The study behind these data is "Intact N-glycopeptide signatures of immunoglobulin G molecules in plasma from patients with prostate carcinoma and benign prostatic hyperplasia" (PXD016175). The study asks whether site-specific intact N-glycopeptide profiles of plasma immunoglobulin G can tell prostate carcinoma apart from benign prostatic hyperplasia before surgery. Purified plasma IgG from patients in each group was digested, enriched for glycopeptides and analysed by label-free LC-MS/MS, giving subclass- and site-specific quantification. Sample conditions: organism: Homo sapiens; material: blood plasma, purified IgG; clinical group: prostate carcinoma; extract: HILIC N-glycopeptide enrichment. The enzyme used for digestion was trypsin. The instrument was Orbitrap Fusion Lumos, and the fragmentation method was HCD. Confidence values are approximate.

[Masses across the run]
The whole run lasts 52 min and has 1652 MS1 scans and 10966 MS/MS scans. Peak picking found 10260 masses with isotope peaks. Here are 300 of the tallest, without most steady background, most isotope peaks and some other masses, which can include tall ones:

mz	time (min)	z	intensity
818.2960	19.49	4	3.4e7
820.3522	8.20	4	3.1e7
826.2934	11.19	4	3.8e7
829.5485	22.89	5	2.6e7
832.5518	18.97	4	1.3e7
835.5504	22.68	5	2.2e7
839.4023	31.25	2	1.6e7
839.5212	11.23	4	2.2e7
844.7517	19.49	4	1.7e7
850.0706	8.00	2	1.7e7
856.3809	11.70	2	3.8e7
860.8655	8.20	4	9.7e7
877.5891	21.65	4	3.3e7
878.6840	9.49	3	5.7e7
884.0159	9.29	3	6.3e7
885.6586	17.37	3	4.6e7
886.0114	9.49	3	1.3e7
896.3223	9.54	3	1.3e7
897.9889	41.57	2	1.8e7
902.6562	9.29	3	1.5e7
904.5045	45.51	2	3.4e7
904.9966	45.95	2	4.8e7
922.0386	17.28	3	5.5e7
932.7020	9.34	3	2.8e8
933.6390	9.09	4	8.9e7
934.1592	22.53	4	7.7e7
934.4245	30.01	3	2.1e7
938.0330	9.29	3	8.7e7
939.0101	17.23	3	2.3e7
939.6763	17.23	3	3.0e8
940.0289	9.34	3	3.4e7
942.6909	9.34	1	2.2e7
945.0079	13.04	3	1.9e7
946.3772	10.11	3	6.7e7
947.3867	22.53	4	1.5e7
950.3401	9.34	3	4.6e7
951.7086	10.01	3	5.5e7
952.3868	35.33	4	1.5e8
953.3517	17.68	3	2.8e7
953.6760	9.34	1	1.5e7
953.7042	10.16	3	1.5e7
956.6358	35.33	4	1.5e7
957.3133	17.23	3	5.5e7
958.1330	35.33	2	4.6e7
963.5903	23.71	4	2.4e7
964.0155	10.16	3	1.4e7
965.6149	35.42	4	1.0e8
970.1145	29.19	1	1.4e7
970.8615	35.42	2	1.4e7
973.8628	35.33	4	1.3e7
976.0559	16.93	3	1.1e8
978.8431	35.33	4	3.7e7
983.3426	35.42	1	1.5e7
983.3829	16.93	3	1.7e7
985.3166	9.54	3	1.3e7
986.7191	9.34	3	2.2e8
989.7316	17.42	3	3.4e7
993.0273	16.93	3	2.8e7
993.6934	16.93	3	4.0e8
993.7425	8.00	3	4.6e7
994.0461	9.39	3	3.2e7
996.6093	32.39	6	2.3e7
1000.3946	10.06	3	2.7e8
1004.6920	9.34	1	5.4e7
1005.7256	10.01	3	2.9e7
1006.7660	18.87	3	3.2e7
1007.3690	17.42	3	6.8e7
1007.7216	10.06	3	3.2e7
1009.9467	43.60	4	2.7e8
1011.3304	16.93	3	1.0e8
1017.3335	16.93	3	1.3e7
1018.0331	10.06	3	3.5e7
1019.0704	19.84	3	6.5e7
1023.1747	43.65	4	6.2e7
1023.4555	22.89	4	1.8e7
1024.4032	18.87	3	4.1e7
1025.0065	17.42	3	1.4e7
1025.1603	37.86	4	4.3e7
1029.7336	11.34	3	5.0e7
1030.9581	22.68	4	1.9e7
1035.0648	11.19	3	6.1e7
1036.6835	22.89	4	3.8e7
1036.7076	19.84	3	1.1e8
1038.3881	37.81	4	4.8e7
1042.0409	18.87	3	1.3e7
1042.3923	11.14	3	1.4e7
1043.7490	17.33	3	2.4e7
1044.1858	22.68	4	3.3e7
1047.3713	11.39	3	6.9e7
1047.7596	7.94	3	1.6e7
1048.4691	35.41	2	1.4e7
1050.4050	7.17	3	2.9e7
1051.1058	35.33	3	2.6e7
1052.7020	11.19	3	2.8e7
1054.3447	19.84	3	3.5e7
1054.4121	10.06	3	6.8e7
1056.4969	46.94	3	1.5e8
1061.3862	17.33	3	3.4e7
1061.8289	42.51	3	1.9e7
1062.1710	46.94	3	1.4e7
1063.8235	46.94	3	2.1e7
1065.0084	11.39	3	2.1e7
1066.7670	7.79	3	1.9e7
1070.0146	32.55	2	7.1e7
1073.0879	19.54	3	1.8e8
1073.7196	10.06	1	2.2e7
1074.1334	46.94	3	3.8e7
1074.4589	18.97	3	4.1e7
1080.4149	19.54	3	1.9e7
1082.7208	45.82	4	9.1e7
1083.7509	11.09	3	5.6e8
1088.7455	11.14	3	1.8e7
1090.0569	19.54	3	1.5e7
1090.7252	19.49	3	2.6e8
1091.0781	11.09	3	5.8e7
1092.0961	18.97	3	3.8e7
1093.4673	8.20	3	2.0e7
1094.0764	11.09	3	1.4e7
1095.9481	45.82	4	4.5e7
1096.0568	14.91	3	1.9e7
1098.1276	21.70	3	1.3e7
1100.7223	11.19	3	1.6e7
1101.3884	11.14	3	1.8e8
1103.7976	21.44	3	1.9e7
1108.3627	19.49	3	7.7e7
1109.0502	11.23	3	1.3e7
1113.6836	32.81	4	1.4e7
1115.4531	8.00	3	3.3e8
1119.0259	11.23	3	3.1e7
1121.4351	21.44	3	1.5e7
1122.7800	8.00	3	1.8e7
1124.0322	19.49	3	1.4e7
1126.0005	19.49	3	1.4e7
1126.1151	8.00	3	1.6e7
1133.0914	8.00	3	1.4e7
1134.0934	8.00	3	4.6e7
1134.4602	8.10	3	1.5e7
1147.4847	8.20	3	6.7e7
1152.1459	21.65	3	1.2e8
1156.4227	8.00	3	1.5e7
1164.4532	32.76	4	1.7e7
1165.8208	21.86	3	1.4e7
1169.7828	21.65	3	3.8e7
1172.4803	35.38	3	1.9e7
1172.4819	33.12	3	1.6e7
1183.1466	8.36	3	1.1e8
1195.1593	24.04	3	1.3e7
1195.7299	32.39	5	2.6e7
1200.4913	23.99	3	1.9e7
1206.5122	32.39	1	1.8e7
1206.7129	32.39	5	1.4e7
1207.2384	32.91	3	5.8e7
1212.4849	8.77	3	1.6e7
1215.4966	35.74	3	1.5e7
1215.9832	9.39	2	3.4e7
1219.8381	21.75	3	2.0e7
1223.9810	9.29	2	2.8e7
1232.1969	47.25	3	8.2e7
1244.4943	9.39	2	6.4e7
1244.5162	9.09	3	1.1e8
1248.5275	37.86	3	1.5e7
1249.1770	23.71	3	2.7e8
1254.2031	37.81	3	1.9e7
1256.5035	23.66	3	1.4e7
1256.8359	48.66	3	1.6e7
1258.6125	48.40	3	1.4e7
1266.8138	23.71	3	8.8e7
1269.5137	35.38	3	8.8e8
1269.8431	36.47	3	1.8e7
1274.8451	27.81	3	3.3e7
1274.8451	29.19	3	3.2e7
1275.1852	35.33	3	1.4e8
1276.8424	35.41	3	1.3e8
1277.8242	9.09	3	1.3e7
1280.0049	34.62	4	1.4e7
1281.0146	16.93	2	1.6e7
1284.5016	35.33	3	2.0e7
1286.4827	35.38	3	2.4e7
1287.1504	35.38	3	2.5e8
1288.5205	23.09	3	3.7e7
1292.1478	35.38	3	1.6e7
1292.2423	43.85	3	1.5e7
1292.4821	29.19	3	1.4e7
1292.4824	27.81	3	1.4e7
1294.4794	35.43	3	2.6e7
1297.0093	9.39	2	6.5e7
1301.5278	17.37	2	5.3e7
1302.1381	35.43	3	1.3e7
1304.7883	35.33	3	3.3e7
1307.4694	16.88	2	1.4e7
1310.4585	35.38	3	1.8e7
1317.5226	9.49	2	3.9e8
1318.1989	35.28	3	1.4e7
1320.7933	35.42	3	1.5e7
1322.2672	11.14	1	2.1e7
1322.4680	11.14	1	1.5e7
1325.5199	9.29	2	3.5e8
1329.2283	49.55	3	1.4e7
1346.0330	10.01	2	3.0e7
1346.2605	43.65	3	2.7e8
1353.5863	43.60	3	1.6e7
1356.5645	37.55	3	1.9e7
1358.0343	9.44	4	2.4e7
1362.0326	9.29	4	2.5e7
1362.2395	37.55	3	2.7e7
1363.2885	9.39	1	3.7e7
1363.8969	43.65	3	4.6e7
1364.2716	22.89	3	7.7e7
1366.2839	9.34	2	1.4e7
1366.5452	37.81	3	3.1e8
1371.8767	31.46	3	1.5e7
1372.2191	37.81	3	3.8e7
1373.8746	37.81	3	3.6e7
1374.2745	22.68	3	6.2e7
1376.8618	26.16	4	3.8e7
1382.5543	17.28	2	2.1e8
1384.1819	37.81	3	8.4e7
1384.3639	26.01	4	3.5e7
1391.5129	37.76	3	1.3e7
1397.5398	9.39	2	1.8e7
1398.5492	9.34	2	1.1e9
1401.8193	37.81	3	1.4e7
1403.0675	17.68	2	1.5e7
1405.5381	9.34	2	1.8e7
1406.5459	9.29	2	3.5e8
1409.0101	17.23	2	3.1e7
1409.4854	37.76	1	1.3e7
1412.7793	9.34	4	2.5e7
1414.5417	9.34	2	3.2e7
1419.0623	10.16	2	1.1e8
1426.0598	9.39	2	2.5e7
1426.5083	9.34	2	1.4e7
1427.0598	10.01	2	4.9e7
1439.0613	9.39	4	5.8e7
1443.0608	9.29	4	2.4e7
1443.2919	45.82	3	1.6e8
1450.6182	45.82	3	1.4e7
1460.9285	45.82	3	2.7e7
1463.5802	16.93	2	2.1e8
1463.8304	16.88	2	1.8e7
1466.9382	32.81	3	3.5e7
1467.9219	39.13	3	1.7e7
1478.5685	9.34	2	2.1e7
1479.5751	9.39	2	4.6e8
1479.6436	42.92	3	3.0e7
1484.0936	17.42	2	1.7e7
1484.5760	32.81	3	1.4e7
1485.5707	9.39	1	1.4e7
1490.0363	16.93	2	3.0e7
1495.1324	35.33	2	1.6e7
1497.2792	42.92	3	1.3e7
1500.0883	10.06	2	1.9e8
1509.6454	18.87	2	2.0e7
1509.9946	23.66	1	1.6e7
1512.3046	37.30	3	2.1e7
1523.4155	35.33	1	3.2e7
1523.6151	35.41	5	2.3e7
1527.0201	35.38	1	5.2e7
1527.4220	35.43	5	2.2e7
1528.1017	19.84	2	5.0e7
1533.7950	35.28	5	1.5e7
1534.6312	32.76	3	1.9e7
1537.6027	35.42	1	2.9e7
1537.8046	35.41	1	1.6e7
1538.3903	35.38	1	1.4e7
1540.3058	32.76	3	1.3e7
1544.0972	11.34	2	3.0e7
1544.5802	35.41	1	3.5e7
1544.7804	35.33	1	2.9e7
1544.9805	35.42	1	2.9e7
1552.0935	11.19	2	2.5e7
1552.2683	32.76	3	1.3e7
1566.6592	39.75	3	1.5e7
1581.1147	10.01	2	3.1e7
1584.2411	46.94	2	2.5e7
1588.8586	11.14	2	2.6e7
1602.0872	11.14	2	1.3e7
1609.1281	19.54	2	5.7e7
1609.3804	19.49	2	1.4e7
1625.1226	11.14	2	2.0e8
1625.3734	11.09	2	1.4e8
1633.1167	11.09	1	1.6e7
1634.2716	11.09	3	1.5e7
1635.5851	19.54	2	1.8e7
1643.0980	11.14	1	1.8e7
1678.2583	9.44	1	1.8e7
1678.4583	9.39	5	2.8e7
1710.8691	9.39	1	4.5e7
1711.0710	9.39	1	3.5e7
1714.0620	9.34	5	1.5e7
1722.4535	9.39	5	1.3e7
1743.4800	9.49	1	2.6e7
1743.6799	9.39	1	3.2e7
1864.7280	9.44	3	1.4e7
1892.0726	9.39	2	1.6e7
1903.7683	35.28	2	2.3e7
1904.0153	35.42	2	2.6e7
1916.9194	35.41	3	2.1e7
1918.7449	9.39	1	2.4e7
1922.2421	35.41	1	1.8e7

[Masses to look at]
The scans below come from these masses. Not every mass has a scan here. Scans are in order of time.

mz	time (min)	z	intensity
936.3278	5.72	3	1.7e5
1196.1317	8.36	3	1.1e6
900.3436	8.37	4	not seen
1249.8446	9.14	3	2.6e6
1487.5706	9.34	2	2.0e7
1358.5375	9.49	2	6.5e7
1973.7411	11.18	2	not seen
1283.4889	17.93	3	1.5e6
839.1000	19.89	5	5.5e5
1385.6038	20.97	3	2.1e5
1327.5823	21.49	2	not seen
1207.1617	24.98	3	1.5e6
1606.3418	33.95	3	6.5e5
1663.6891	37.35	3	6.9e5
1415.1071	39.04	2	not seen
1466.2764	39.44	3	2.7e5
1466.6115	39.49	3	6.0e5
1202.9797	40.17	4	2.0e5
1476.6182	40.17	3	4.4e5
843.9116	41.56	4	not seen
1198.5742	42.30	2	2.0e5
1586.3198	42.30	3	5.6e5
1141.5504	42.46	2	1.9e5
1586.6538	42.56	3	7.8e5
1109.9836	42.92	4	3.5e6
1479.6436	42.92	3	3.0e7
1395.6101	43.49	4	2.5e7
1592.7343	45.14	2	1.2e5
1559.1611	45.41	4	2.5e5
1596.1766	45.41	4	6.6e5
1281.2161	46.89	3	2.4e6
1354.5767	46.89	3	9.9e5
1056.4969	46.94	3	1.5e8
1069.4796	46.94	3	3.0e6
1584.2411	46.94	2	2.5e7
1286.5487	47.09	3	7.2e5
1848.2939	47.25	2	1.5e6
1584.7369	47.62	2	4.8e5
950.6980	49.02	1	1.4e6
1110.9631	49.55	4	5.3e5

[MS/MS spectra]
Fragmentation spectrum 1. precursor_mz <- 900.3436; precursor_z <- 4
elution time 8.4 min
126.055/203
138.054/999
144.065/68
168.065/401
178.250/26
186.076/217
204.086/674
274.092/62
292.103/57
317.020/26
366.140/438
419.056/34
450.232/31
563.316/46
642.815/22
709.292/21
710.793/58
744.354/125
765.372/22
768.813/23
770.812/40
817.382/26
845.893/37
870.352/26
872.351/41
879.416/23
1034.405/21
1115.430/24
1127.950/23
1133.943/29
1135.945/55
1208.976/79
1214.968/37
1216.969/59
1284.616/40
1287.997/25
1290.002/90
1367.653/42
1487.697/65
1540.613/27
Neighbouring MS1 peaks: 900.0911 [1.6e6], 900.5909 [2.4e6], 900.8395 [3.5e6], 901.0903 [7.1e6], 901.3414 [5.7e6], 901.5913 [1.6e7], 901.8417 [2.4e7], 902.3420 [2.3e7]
Fragment assignments: nothing assigned
Putative IDs: no confident match

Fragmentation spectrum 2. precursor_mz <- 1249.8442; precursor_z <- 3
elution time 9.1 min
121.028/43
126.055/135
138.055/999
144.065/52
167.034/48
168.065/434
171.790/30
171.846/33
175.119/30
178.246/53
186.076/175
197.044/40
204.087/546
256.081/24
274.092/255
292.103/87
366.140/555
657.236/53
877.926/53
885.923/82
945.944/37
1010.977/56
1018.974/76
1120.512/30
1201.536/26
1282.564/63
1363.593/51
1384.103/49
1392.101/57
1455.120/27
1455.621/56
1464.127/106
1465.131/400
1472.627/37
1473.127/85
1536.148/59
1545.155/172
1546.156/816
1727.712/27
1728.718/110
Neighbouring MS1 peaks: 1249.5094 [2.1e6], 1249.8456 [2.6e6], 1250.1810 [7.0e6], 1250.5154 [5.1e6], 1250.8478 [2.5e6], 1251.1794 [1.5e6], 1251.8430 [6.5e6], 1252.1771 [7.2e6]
Fragment assignments: nothing assigned
Putative IDs: no confident match

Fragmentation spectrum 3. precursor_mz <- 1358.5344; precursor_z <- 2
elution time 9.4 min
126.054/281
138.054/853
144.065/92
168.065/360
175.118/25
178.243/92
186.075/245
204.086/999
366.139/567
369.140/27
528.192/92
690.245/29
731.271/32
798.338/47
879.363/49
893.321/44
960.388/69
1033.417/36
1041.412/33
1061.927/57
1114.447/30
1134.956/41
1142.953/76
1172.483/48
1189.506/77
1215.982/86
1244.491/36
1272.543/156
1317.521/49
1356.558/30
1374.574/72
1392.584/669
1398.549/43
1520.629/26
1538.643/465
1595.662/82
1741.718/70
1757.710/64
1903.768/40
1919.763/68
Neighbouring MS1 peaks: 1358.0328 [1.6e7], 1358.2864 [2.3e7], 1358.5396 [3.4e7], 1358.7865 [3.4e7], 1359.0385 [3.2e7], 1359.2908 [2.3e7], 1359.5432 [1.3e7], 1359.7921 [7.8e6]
Fragment assignments: nothing assigned
Putative IDs: no reliable match

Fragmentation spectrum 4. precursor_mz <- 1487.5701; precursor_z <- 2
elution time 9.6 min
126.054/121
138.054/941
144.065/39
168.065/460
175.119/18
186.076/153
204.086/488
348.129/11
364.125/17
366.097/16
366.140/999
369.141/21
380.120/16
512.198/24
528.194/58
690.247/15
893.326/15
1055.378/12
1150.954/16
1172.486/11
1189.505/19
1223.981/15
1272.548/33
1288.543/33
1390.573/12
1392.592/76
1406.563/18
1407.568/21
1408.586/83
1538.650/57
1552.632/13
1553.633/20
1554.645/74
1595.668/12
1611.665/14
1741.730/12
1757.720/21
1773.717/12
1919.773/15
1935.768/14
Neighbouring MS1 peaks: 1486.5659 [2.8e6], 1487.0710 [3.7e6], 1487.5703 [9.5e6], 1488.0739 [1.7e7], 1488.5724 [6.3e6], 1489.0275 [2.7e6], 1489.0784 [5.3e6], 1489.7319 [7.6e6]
Fragment assignments: nothing assigned
Putative IDs: unidentified

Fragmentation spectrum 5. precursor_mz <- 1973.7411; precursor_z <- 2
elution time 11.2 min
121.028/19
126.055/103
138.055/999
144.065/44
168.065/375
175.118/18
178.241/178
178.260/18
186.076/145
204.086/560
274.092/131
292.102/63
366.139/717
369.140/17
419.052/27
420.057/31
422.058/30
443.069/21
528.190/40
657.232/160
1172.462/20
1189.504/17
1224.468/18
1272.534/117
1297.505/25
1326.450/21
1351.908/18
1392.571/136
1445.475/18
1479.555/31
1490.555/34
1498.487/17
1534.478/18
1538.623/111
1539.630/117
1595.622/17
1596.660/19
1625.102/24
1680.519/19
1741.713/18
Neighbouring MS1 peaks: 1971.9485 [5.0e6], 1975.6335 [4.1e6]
Fragment assignments: nothing assigned
Putative IDs: none found

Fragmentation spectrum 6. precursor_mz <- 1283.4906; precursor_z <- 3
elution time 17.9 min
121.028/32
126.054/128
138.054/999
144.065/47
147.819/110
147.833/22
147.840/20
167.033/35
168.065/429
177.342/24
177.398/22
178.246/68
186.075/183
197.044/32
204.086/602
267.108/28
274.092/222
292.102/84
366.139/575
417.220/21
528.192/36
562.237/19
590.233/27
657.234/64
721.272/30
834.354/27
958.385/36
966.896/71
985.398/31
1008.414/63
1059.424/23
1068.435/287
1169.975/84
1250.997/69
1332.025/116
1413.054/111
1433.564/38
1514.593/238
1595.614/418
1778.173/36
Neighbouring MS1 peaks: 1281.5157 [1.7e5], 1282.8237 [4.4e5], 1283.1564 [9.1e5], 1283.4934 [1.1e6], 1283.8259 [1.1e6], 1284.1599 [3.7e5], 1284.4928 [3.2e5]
Fragment assignments: [(417.220, "y4"), (985.398, "y8"), (267.108, "b2 +HE"), (590.233, "b5 +EGH"), (721.272, "b6 +M"), (834.354, "b7 +L"), (562.237, "a5"), (138.054, "HexNAc fragment"), (144.065, "HexNAc fragment"), (168.065, "HexNAc-2H2O"), (186.075, "HexNAc-H2O"), (204.086, "HexNAc"), (274.092, "NeuAc-H2O"), (292.102, "NeuAc"), (366.139, "HexHexNAc"), (528.192, "Hex2HexNAc"), (657.234, "HexHexNAcNeuAc"), (966.896, "Y0++"), (1068.435, "Y1++"), (1169.975, "Y2++"), (1250.997, "Y3++"), (1332.025, "Y4++"), (1413.054, "Y5++")]
Putative IDs:
- HEEGHMLN[+1913.6770]C[+57.0215]TC[+57.0215]FGQGR picked at isotope +2, 90%

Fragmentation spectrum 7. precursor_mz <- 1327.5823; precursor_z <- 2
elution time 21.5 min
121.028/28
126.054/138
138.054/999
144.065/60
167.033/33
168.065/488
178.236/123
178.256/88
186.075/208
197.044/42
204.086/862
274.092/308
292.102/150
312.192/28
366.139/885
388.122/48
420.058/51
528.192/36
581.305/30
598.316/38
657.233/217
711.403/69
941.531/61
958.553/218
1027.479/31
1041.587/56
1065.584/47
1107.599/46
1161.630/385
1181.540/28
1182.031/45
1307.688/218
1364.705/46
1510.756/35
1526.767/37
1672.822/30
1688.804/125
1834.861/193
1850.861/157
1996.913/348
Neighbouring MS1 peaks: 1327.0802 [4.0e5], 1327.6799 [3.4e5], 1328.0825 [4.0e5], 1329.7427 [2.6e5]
Fragment assignments: [(312.192, "b3 +TPL"), (598.316, "b6 +TAN"), (711.403, "b7 +I"), (138.054, "HexNAc fragment"), (144.065, "HexNAc fragment"), (168.065, "HexNAc-2H2O"), (186.075, "HexNAc-H2O"), (204.086, "HexNAc"), (274.092, "NeuAc-H2O"), (292.102, "NeuAc"), (366.139, "HexHexNAc"), (528.192, "Hex2HexNAc"), (657.233, "HexHexNAcNeuAc"), (958.553, "Y0"), (1161.630, "Y1"), (1307.688, "Y1+Fuc"), (1364.705, "Y2"), (1510.756, "Y2+Fuc"), (1526.767, "Y3"), (1688.804, "Y4"), (1850.861, "Y5")]
Putative IDs:
- TPLTAN[+1694.6027]ITK picked at isotope +1, 90%

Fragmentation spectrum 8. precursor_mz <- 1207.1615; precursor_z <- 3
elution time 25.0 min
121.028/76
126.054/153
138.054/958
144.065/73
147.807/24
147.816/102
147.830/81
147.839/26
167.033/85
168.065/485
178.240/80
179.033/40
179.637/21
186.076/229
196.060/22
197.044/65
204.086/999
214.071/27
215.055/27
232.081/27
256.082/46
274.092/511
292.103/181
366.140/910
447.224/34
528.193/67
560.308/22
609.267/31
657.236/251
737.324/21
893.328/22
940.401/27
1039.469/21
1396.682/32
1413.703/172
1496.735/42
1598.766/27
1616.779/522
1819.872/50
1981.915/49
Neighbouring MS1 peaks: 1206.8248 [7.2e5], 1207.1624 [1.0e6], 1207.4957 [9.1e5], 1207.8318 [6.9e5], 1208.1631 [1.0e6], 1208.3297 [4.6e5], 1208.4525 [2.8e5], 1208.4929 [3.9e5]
Fragment assignments: nothing assigned
Putative IDs: no confident match

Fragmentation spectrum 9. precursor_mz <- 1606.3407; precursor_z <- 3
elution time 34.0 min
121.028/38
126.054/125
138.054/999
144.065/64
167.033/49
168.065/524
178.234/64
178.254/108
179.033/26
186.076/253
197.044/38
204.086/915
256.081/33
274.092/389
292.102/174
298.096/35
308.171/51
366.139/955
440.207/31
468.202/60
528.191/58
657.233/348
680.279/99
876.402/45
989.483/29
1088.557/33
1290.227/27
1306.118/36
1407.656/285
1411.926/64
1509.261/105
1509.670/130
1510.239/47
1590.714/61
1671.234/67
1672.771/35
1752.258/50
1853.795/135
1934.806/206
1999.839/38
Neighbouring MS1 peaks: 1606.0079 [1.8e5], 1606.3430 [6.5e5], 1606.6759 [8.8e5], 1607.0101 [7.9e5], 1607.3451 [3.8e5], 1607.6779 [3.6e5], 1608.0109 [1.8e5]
Fragment assignments: [(308.171, "b3 +LGH"), (468.202, "b4 +C[+57.0215]"), (680.279, "b6 +PD"), (876.402, "b8 +PV"), (989.483, "b9 +L"), (1088.557, "b10 +V"), (440.207, "a4"), (138.054, "HexNAc fragment"), (144.065, "HexNAc fragment"), (168.065, "HexNAc-2H2O"), (186.076, "HexNAc-H2O"), (204.086, "HexNAc"), (274.092, "NeuAc-H2O"), (292.102, "NeuAc"), (366.139, "HexHexNAc"), (528.191, "Hex2HexNAc"), (657.233, "HexHexNAcNeuAc"), (1306.118, "Y0++"), (1407.656, "Y1++"), (298.096, "int(HC[+57.0215])")]
Putative IDs:
- LGHC[+57.0215]PDPVLVNGEFSSSGPVN[+2204.7724]VSDK picked at isotope +1, 90%

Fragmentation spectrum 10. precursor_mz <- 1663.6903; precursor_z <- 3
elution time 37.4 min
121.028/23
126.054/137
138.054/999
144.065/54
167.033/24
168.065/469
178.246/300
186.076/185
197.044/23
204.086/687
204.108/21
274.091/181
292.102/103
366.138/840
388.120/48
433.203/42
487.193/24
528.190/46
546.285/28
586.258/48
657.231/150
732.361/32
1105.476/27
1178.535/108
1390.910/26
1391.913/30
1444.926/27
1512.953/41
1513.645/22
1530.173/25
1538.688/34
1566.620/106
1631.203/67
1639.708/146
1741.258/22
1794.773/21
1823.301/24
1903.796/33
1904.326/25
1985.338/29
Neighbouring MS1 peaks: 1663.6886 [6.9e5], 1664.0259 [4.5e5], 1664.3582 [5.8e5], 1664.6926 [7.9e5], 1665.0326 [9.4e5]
Fragment assignments: nothing assigned
Putative IDs: no confident match

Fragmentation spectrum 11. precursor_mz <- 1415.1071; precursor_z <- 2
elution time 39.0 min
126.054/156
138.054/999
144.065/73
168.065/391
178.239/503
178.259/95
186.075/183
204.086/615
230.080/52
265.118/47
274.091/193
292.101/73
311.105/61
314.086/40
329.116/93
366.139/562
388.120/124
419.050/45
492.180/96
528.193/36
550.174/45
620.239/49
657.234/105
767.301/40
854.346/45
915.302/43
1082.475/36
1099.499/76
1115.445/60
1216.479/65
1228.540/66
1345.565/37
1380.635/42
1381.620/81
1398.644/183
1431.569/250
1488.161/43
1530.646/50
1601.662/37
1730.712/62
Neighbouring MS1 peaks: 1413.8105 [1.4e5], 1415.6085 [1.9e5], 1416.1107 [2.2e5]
Fragment assignments: [(329.116, "y2 +M[+15.9949]Y"), (492.180, "y3 +Y"), (620.239, "y4 +Q"), (767.301, "y5 +F"), (854.346, "y6 +S"), (1115.445, "y9 +SSS"), (1216.479, "y10 +T"), (1431.569, "y12 +SQ"), (1530.646, "y13 +V"), (1601.662, "y14 +A"), (1730.712, "y15 +E"), (1099.499, "b10"), (1228.540, "b11 +E"), (1398.644, "b13 +AV"), (265.118, "y2-CH4SO"), (311.105, "y2-H2O"), (528.193, "b5-NH3"), (1082.475, "b10-NH3"), (1380.635, "b13-H2O"), (1381.620, "b13-NH3")]
Putative IDs:
- NSVDELNNNVEAVSQTSSSSFQYM[+15.9949]Y, 90%

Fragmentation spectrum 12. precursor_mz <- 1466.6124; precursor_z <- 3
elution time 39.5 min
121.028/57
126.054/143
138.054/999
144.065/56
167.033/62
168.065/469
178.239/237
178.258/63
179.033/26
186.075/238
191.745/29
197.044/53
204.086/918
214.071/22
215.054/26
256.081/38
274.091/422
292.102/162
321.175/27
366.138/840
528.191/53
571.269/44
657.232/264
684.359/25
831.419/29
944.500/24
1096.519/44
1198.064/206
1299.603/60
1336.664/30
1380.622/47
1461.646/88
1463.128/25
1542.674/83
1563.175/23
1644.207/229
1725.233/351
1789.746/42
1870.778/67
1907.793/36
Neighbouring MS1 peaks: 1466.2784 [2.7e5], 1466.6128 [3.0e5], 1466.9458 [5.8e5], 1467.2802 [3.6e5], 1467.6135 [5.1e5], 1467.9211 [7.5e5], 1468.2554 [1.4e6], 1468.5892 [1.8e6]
Fragment assignments: [(321.175, "y3 +SSK"), (571.269, "y5 +SY"), (684.359, "y6 +L"), (831.419, "y7 +F"), (944.500, "y8 +L"), (1336.664, "y11 +TYQ"), (138.054, "HexNAc fragment"), (144.065, "HexNAc fragment"), (168.065, "HexNAc-2H2O"), (186.075, "HexNAc-H2O"), (204.086, "HexNAc"), (274.091, "NeuAc-H2O"), (292.102, "NeuAc"), (366.138, "HexHexNAc"), (528.191, "Hex2HexNAc"), (657.232, "HexHexNAcNeuAc"), (1096.519, "Y0++"), (1198.064, "Y1++"), (1299.603, "Y2++"), (1380.622, "Y3++"), (1461.646, "Y4++"), (1542.674, "Y5++")]
Putative IDs:
- FSYSKN[+2204.7724]ETYQLFLSYSSK picked at isotope +1, 90%

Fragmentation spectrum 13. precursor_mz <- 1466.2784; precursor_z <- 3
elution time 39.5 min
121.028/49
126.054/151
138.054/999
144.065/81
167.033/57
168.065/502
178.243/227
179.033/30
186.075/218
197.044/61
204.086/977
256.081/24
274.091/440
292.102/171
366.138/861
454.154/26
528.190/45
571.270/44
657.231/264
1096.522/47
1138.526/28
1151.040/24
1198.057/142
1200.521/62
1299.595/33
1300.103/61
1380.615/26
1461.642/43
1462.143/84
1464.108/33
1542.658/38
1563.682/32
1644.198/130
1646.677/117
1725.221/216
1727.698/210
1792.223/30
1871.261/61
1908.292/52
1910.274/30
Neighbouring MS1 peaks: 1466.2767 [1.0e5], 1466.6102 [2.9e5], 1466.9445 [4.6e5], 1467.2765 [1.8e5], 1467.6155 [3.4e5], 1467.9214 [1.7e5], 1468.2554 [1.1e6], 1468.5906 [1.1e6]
Fragment assignments: nothing assigned
Putative IDs: no peptide assigned

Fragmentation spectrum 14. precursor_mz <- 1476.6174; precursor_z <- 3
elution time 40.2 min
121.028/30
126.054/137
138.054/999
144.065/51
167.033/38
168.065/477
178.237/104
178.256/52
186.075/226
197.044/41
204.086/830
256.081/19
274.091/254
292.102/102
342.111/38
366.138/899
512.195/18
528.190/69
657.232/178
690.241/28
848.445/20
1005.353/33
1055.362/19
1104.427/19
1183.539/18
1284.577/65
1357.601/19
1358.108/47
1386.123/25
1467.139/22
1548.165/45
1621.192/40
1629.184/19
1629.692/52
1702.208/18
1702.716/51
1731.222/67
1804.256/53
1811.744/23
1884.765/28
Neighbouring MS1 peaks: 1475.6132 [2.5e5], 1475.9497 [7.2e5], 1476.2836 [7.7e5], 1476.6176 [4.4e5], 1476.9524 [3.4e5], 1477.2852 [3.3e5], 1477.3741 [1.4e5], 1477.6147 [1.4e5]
Fragment assignments: nothing assigned
Putative IDs: no peptide assigned

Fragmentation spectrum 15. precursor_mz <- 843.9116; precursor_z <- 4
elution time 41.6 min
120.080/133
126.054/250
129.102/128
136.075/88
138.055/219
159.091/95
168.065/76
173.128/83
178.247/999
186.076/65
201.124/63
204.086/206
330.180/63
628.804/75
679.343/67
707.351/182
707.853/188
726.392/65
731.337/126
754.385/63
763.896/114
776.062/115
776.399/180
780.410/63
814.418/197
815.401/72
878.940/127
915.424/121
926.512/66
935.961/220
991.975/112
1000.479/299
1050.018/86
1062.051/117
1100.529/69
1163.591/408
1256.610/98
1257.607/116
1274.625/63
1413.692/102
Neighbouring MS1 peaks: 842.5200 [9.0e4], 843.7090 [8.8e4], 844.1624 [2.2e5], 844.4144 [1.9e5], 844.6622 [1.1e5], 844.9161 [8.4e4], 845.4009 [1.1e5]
Fragment assignments: [(731.337, "y6"), (915.424, "y8 +PS"), (1257.607, "y10 +WR"), (1413.692, "y12 +GV"), (707.351, "y12++"), (763.896, "y13++ +I"), (814.418, "y14++ +T"), (878.940, "y15++ +E"), (935.961, "y16++ +N"), (1000.479, "y17++ +E"), (1050.018, "y18++ +V"), (1100.529, "y19++ +T"), (726.392, "b7"), (926.512, "b9 +SI"), (1274.625, "b12 +SC[+57.0215]T"), (129.102, "y1-H2O"), (991.975, "y17-NH3++"), (330.180, "b3-H2O"), (1256.610, "b12-H2O"), (628.804, "b12-H2O++"), (173.128, "int(SL-CO)"), (201.124, "int(SL)"), (120.080, "Imm-F"), (159.091, "Imm-W"), (707.853, "y12++ isotope")]
Putative IDs:
- FSLLGHASISC[+57.0215]TVENETIGVWRPSPPTC[+57.0215]EK, 90%

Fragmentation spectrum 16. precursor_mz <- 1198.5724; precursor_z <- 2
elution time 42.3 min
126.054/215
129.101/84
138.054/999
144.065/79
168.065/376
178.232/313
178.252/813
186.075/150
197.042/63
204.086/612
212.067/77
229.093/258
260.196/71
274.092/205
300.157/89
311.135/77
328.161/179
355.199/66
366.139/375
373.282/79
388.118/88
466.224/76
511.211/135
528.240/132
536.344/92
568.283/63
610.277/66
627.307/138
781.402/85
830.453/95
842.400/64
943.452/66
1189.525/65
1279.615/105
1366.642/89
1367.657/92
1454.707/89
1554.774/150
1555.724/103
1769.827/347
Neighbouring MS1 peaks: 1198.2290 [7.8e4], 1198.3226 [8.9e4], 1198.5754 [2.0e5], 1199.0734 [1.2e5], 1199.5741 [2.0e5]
Fragment assignments: [(260.196, "y2 +LK"), (373.282, "y3 +L"), (536.344, "y4 +Y"), (830.453, "y6 +YM"), (1279.615, "y10"), (1554.774, "y13 +TSS"), (1769.827, "y15 +SQ"), (229.093, "b2 +NN"), (328.161, "b3 +V"), (528.240, "b5 +EA"), (627.307, "b6 +V"), (842.400, "b8 +SQ"), (943.452, "b9 +T"), (129.101, "y1-H2O"), (212.067, "b2-NH3"), (311.135, "b3-NH3"), (511.211, "b5-NH3"), (610.277, "b6-NH3"), (300.157, "int(VEA)")]
Putative IDs:
- NNVEAVSQTSSSSFQYMYLLK, 99%

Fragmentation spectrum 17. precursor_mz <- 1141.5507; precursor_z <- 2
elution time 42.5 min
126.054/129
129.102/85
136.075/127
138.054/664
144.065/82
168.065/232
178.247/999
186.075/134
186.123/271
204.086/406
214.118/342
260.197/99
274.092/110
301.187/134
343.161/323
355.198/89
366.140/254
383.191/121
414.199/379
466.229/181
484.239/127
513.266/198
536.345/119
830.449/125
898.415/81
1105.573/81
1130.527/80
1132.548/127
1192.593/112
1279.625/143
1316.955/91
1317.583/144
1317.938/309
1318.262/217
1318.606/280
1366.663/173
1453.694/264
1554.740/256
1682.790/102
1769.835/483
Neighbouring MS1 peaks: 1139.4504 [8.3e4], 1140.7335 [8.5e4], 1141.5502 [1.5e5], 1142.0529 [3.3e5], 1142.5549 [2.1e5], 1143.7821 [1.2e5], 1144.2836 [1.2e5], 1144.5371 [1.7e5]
Against scan 16, the neutral mass is about 114.04 Da lighter. The peaks in common include that scan's y2, y4, y6, y10, y13 and y15. Moved by the same mass: that scan's b3 to 214.118 (b2 here), b5 to 414.199 (b4 here), b6 to 513.266 (b5 here).
Fragment assignments: [(260.197, "y2 +LK"), (536.345, "y4 +YL"), (830.449, "y6 +YM"), (1105.573, "y8 +FQ"), (1192.593, "y9 +S"), (1279.625, "y10 +S"), (1366.663, "y11 +S"), (1453.694, "y12 +S"), (1554.740, "y13 +T"), (1682.790, "y14 +Q"), (1769.835, "y15 +S"), (214.118, "b2 +NV"), (343.161, "b3 +E"), (414.199, "b4 +A"), (513.266, "b5 +V"), (129.102, "y1-H2O"), (898.415, "b9-H2O"), (186.123, "a2"), (1132.548, "prec-H2O++"), (136.075, "Imm-Y")]
Putative IDs:
- NVEAVSQTSSSSFQYMYLLK, 99%

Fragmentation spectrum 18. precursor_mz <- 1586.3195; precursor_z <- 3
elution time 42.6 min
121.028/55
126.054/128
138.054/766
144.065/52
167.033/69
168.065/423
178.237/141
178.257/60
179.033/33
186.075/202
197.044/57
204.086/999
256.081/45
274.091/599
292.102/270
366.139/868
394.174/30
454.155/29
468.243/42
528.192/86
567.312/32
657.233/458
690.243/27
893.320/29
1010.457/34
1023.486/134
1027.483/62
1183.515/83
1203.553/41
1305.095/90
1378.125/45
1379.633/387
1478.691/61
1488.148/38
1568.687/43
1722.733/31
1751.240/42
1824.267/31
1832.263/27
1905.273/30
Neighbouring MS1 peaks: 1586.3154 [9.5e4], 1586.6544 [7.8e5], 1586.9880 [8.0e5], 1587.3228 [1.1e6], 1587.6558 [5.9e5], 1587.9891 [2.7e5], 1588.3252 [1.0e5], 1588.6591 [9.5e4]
Fragment assignments: [(394.174, "y3 +SC[+57.0215]K"), (1023.486, "y9"), (1183.515, "y10 +C[+57.0215]"), (1379.633, "y12 +PV"), (1478.691, "y13 +V"), (1027.483, "b9"), (1010.457, "b9-NH3"), (138.054, "HexNAc fragment"), (144.065, "HexNAc fragment"), (168.065, "HexNAc-2H2O"), (186.075, "HexNAc-H2O"), (204.086, "HexNAc"), (274.091, "NeuAc-H2O"), (292.102, "NeuAc"), (366.139, "HexHexNAc"), (528.192, "Hex2HexNAc"), (657.233, "HexHexNAcNeuAc"), (1203.553, "Y0++"), (1305.095, "Y1++"), (1378.125, "Y1+Fuc++"), (1568.687, "Y4++"), (468.243, "int(PQLE)"), (567.312, "int(PQLEV)")]
Putative IDs:
- N[+2350.8304]VSC[+57.0215]PQLEVPVC[+57.0215]PSGFQLSC[+57.0215]K, 90%

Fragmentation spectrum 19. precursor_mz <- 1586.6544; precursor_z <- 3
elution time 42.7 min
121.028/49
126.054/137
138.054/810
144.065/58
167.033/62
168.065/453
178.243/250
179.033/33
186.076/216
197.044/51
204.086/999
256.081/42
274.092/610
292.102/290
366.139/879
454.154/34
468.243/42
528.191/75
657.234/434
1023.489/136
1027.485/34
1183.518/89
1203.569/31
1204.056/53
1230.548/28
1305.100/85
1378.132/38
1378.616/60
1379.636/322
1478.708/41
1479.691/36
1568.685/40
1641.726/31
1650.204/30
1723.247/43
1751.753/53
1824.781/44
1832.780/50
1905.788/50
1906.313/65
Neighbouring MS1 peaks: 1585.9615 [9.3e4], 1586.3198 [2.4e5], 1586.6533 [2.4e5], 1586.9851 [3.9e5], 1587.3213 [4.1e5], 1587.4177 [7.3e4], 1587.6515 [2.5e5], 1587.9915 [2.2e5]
Fragment assignments: [(1023.489, "y9"), (1183.518, "y10 +C[+57.0215]"), (1379.636, "y12 +PV"), (1478.708, "y13 +V"), (1027.485, "b9"), (138.054, "HexNAc fragment"), (144.065, "HexNAc fragment"), (168.065, "HexNAc-2H2O"), (186.076, "HexNAc-H2O"), (204.086, "HexNAc"), (274.092, "NeuAc-H2O"), (292.102, "NeuAc"), (366.139, "HexHexNAc"), (528.191, "Hex2HexNAc"), (657.234, "HexHexNAcNeuAc"), (1203.569, "Y0++"), (1305.100, "Y1++"), (1378.132, "Y1+Fuc++"), (1568.685, "Y4++"), (468.243, "int(PQLE)")]
Putative IDs:
- N[+2350.8304]VSC[+57.0215]PQLEVPVC[+57.0215]PSGFQLSC[+57.0215]K picked at isotope +1, 90%

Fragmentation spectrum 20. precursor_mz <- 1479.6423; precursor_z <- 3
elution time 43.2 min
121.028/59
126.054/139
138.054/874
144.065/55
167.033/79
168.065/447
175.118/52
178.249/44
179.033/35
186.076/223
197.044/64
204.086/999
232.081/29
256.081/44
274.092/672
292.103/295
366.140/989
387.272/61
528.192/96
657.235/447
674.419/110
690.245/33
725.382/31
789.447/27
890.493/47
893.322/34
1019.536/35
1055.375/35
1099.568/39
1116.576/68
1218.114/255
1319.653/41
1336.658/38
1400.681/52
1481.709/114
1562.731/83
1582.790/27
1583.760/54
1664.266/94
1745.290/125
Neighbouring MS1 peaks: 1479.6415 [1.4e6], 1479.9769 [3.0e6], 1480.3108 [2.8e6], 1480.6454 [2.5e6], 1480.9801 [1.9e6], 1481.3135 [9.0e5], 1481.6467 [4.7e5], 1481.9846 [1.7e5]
Fragment assignments: [(175.118, "y1 +R"), (387.272, "y3 +LV"), (674.419, "y6 +STV"), (789.447, "y7 +D"), (890.493, "y8 +T"), (1019.536, "y9 +E"), (725.382, "b7"), (1099.568, "b10 +QFV"), (138.054, "HexNAc fragment"), (144.065, "HexNAc fragment"), (168.065, "HexNAc-2H2O"), (186.076, "HexNAc-H2O"), (204.086, "HexNAc"), (274.092, "NeuAc-H2O"), (292.103, "NeuAc"), (366.140, "HexHexNAc"), (528.192, "Hex2HexNAc"), (657.235, "HexHexNAcNeuAc"), (1116.576, "Y0++"), (1218.114, "Y1++"), (1319.653, "Y2++"), (1400.681, "Y3++"), (1481.709, "Y4++"), (1562.731, "Y5++")]
Putative IDs:
- LDAPTNLQFVN[+2204.7724]ETDSTVLVR, 90%

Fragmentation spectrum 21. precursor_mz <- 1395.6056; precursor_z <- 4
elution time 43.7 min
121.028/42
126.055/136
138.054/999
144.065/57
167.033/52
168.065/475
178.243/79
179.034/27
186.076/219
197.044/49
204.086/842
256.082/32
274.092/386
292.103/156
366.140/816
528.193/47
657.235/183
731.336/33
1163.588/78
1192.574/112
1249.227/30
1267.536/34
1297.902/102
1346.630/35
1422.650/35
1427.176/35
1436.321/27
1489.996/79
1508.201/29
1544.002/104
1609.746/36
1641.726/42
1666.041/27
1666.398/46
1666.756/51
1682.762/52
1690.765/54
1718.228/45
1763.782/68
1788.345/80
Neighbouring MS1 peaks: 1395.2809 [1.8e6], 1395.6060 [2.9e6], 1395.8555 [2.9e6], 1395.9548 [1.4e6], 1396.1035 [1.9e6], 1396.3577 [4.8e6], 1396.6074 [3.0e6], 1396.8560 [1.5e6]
Fragment assignments: nothing assigned
Putative IDs: no confident match

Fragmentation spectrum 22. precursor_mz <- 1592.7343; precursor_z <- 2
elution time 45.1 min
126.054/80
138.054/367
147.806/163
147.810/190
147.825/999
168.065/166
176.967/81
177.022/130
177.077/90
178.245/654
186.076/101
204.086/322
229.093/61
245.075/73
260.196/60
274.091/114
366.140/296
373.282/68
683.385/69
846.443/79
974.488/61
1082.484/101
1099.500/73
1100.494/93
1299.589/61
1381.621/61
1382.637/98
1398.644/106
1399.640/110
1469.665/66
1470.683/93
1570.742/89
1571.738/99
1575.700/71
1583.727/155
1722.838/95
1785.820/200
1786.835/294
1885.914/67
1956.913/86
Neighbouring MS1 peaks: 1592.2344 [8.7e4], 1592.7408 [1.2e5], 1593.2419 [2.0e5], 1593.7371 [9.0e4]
Against scan 11, the neutral mass is about 355.25 Da heavier. Shared peaks include scan 11's b10 and b13. Moved by the same mass: scan 11's y9 to 1470.683 (y12 here), y10 to 1571.738 (y13 here), y12 to 1786.835 (y15 here), y13 to 1885.914 (y16 here), y14 to 1956.913 (y17 here).
Fragment assignments: [(260.196, "y2 +LK"), (373.282, "y3 +L"), (683.385, "y5 +M[+15.9949]Y"), (846.443, "y6 +Y"), (1470.683, "y12"), (1571.738, "y13 +T"), (1786.835, "y15 +SQ"), (1885.914, "y16 +V"), (1956.913, "y17 +A"), (1099.500, "b10"), (1299.589, "b12 +EA"), (1398.644, "b13 +V"), (1082.484, "b10-NH3"), (1381.621, "b13-NH3"), (1583.727, "prec-H2O++"), (1399.640, "b13 isotope")]
Putative IDs:
- NSVDELNNNVEAVSQTSSSSFQ[+0.9840]YM[+15.9949]YLLK, 55%
- NSVDELNNNVEAVSQ[+0.9840]TSSSSFQYM[+15.9949]YLLK, 10%
- something unlisted, 35%
Positional isomers that this scan does not fully resolve.

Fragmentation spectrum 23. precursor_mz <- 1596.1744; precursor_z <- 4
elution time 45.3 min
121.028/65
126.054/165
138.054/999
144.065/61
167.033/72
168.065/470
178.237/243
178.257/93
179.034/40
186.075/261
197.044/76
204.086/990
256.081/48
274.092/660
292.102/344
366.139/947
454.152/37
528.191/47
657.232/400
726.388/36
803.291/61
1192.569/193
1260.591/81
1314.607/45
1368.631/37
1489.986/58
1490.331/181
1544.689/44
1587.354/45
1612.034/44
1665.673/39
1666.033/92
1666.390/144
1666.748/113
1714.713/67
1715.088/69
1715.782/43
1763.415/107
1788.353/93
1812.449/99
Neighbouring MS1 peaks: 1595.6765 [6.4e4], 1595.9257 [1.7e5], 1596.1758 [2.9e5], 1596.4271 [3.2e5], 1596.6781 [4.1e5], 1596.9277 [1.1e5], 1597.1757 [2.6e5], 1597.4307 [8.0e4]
Fragment assignments: nothing assigned
Putative IDs: no peptide assigned

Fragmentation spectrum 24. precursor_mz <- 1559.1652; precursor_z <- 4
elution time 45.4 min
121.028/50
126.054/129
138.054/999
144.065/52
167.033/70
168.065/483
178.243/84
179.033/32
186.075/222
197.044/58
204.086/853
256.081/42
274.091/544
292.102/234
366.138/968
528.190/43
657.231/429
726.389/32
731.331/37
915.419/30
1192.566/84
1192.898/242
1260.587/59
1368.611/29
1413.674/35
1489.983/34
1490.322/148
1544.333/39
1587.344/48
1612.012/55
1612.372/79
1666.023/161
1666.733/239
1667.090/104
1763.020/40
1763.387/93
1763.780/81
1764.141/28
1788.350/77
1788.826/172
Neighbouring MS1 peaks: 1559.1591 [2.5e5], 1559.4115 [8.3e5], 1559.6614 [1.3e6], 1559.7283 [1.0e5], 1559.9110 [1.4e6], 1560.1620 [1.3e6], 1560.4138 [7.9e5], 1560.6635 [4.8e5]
Fragment assignments: nothing assigned
Putative IDs: unassigned

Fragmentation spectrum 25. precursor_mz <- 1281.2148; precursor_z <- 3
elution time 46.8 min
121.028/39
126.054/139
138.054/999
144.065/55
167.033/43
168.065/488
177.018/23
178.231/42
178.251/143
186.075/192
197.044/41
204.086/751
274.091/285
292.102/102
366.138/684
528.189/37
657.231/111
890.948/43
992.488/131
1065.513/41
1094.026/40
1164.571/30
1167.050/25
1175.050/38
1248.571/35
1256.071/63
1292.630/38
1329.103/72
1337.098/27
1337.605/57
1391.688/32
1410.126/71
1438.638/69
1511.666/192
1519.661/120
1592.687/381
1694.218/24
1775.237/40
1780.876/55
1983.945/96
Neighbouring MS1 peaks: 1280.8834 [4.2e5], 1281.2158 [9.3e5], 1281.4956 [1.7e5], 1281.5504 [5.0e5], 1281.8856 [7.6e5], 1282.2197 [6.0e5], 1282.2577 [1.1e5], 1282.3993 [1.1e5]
Fragment assignments: nothing assigned
Putative IDs: none found

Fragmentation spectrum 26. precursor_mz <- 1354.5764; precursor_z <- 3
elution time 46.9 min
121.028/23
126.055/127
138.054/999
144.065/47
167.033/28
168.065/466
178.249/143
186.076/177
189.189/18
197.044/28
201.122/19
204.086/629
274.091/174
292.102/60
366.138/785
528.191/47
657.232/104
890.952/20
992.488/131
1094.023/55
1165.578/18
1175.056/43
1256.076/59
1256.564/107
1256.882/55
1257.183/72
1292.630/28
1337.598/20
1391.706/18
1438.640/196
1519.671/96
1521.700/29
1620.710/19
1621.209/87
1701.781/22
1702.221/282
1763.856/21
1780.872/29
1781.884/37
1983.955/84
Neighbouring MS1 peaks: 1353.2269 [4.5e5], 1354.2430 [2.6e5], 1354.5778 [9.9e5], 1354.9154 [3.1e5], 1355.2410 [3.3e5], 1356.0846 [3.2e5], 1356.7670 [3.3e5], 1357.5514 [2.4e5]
Fragment assignments: nothing assigned
Putative IDs: no confident match

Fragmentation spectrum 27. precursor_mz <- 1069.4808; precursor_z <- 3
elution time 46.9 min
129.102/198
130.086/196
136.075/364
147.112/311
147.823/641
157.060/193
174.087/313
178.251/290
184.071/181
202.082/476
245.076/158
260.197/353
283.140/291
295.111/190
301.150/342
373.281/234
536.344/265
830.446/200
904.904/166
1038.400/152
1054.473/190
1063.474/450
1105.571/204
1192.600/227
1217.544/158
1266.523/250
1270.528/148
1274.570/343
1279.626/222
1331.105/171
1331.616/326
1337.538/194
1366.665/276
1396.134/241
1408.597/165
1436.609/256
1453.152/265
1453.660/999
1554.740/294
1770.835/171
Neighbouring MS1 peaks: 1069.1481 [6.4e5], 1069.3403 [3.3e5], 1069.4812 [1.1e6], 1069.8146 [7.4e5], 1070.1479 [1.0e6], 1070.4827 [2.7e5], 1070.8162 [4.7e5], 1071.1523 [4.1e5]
Fragment assignments: [(147.112, "y1 +K"), (1396.134, "y25++"), (1453.660, "b26++"), (129.102, "y1-H2O"), (130.086, "y1-NH3"), (1063.474, "prec-H2O+++"), (136.075, "Imm-Y")]
Putative IDs:
- QSVTISC[+57.0215]TGTSSDVGGYNYVSWYQQHPGK, 30%
- SSTSWNDMKPSQSFMTSQLDANNMEELK, 25%
- something unlisted, 45%
The fragments do not clearly separate these candidates.

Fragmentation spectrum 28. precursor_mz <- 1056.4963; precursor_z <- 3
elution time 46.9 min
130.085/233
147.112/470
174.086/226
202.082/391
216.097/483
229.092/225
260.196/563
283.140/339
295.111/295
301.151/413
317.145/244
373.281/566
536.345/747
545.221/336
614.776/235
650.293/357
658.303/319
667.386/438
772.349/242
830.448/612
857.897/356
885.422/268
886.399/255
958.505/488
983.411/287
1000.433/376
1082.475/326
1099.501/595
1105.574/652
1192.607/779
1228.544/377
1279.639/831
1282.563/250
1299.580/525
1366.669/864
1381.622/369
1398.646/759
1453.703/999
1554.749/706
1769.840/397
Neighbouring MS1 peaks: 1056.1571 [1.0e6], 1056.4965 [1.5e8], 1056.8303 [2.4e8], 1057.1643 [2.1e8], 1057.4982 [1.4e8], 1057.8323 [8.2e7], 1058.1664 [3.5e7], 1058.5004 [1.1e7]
Compared with scan 16, the neutral mass is about 771.34 Da heavier. The peaks in common include that scan's y2, y3, y4, y6, y10, y13 and y15. Shifted by that mass: that scan's b2 to 1000.433 (b9 here), b3 to 1099.501 (b10 here), b5 to 1299.580 (b12 here), b6 to 1398.646 (b13 here).
Fragment assignments: [(147.112, "y1 +K"), (260.196, "y2 +L"), (373.281, "y3 +L"), (536.345, "y4 +Y"), (667.386, "y5 +M"), (830.448, "y6 +Y"), (958.505, "y7 +Q"), (1105.574, "y8 +F"), (1192.607, "y9 +S"), (1279.639, "y10 +S"), (1366.669, "y11 +S"), (1453.703, "y12 +S"), (1554.749, "y13 +T"), (1769.840, "y15 +SQ"), (885.422, "y15++"), (202.082, "b2 +NS"), (301.151, "b3 +V"), (545.221, "b5 +DE"), (658.303, "b6 +L"), (772.349, "b7 +N"), (1000.433, "b9 +NN"), (1099.501, "b10 +V"), (1228.544, "b11 +E"), (1299.580, "b12 +A"), (1398.646, "b13 +V"), (130.085, "y1-NH3"), (283.140, "b3-H2O"), (983.411, "b9-NH3"), (1082.475, "b10-NH3"), (1282.563, "b12-NH3"), (1381.622, "b13-NH3"), (174.086, "a2"), (216.097, "int(SQ)"), (229.092, "int(NN)"), (295.111, "int(YM)"), (317.145, "int(SQT)")]
Putative IDs:
- NSVDELNNNVEAVSQTSSSSFQYMYLLK, 99%

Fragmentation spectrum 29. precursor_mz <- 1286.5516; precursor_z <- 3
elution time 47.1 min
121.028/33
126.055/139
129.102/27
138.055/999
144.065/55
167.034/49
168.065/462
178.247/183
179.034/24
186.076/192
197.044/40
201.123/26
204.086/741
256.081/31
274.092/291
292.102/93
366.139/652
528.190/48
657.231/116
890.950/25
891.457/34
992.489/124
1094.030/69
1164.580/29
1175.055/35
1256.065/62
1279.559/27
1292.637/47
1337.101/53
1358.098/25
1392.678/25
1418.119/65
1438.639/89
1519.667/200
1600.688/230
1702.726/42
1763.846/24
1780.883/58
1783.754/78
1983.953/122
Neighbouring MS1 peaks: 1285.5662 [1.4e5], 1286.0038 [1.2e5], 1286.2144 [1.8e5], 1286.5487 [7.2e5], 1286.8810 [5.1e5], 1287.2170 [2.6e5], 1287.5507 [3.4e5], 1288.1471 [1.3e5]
Fragment assignments: nothing assigned
Putative IDs: no confident match

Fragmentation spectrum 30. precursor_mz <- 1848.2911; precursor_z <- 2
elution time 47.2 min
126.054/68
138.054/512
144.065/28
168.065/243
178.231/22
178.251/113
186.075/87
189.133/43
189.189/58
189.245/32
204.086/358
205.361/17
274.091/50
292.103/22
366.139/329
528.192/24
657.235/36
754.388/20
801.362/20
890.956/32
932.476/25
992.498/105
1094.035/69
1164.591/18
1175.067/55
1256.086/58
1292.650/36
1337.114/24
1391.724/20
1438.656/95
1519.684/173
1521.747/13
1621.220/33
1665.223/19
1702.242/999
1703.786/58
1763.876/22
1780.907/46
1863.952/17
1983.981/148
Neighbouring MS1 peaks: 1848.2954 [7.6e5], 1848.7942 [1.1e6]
Fragment assignments: [(754.388, "y6"), (801.362, "b7"), (1164.591, "b10 +ILH"), (1292.650, "b11 +Q"), (1391.724, "b12 +V"), (138.054, "HexNAc fragment"), (144.065, "HexNAc fragment"), (168.065, "HexNAc-2H2O"), (186.075, "HexNAc-H2O"), (204.086, "HexNAc"), (274.091, "NeuAc-H2O"), (292.103, "NeuAc"), (366.139, "HexHexNAc"), (528.192, "Hex2HexNAc"), (657.235, "HexHexNAcNeuAc"), (890.956, "Y0++"), (992.498, "Y1++"), (1094.035, "Y2++"), (1175.067, "Y3++"), (1256.086, "Y4++"), (1337.114, "Y5++"), (1780.907, "Y0"), (1983.981, "Y1")]
Putative IDs:
- DLQSLEDILHQVEN[+1913.6770]K picked at isotope +1, 90%

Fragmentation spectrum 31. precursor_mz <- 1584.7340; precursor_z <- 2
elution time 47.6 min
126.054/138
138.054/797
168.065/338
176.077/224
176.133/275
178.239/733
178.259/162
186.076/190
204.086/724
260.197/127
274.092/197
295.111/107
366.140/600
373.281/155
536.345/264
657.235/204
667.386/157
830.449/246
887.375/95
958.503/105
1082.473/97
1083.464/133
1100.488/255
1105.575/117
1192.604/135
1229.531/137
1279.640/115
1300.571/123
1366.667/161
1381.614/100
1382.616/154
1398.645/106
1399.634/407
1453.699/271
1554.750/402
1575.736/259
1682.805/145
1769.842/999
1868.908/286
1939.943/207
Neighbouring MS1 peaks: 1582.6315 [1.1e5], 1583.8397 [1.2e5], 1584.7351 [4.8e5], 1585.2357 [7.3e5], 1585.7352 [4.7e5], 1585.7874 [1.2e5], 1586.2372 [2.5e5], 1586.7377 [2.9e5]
Fragment assignments: [(260.197, "y2 +LK"), (373.281, "y3 +L"), (536.345, "y4 +Y"), (667.386, "y5 +M"), (830.449, "y6 +Y"), (958.503, "y7 +Q"), (1105.575, "y8 +F"), (1192.604, "y9 +S"), (1279.640, "y10 +S"), (1366.667, "y11 +S"), (1453.699, "y12 +S"), (1554.750, "y13 +T"), (1682.805, "y14 +Q"), (1769.842, "y15 +S"), (1868.908, "y16 +V"), (1939.943, "y17 +A"), (887.375, "b8"), (1100.488, "b10 +NV"), (1229.531, "b11 +E"), (1300.571, "b12 +A"), (1399.634, "b13 +V"), (1082.473, "b10-H2O"), (1083.464, "b10-NH3"), (1381.614, "b13-H2O"), (1382.616, "b13-NH3"), (1575.736, "prec-H2O++"), (295.111, "int(YM)")]
Putative IDs:
- N[+0.9840]SVDELNNNVEAVSQTSSSSFQYMYLLK, 45%
- NSVDELNN[+0.9840]NVEAVSQTSSSSFQYMYLLK, 35%
- NSVDELN[+0.9840]NNVEAVSQTSSSSFQYMYLLK, 15%
Positional isomers that this scan does not fully resolve.

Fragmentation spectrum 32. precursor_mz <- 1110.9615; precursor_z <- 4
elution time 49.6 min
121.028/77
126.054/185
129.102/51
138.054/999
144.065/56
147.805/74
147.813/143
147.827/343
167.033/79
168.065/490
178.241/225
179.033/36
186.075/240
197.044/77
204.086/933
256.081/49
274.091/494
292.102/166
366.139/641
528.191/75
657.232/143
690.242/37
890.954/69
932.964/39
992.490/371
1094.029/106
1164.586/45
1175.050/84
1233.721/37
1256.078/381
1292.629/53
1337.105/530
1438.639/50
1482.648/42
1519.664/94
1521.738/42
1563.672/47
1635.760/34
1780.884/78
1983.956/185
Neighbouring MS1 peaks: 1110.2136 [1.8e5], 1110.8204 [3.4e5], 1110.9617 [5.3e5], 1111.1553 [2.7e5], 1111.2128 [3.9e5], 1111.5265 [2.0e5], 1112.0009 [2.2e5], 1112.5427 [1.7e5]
Fragment assignments: nothing assigned
Putative IDs: none found

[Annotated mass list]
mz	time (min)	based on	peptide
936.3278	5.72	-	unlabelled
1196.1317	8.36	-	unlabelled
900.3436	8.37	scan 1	unlabelled
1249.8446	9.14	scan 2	unlabelled
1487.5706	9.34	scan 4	unlabelled
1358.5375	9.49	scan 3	unlabelled
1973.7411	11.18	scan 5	unlabelled
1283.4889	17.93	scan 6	HEEGHMLN[+1913.6770]C[+57.0215]TC[+57.0215]FGQGR picked at isotope +2
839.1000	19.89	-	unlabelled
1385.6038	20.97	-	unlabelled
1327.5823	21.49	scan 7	TPLTAN[+1694.6027]ITK picked at isotope +1
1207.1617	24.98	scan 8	unlabelled
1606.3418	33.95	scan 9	LGHC[+57.0215]PDPVLVNGEFSSSGPVN[+2204.7724]VSDK picked at isotope +1
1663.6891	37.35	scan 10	unlabelled
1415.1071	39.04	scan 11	NSVDELNNNVEAVSQTSSSSFQYM[+15.9949]Y
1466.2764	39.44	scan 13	unlabelled
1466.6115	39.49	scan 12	FSYSKN[+2204.7724]ETYQLFLSYSSK picked at isotope +1
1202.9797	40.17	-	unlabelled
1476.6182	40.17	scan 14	unlabelled
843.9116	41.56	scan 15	FSLLGHASISC[+57.0215]TVENETIGVWRPSPPTC[+57.0215]EK
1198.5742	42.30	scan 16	NNVEAVSQTSSSSFQYMYLLK
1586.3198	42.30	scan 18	N[+2350.8304]VSC[+57.0215]PQLEVPVC[+57.0215]PSGFQLSC[+57.0215]K
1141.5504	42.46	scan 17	NVEAVSQTSSSSFQYMYLLK
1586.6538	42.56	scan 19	N[+2350.8304]VSC[+57.0215]PQLEVPVC[+57.0215]PSGFQLSC[+57.0215]K picked at isotope +1
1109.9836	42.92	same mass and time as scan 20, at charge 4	LDAPTNLQFVN[+2204.7724]ETDSTVLVR
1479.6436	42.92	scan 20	LDAPTNLQFVN[+2204.7724]ETDSTVLVR
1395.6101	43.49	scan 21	unlabelled
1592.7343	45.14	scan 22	NSVDELNNNVEAVSQTSSSSFQ[+0.9840]YM[+15.9949]YLLK (uncertain)
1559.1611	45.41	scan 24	unlabelled
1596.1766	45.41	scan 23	unlabelled
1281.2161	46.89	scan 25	unlabelled
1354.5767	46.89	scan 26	unlabelled
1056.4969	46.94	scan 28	NSVDELNNNVEAVSQTSSSSFQYMYLLK
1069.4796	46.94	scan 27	QSVTISC[+57.0215]TGTSSDVGGYNYVSWYQQHPGK (only a guess)
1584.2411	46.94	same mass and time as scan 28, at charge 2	NSVDELNNNVEAVSQTSSSSFQYMYLLK
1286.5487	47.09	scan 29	unlabelled
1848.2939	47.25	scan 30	DLQSLEDILHQVEN[+1913.6770]K picked at isotope +1
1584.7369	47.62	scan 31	N[+0.9840]SVDELNNNVEAVSQTSSSSFQYMYLLK (site uncertain)
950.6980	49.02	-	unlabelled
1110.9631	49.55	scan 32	unlabelled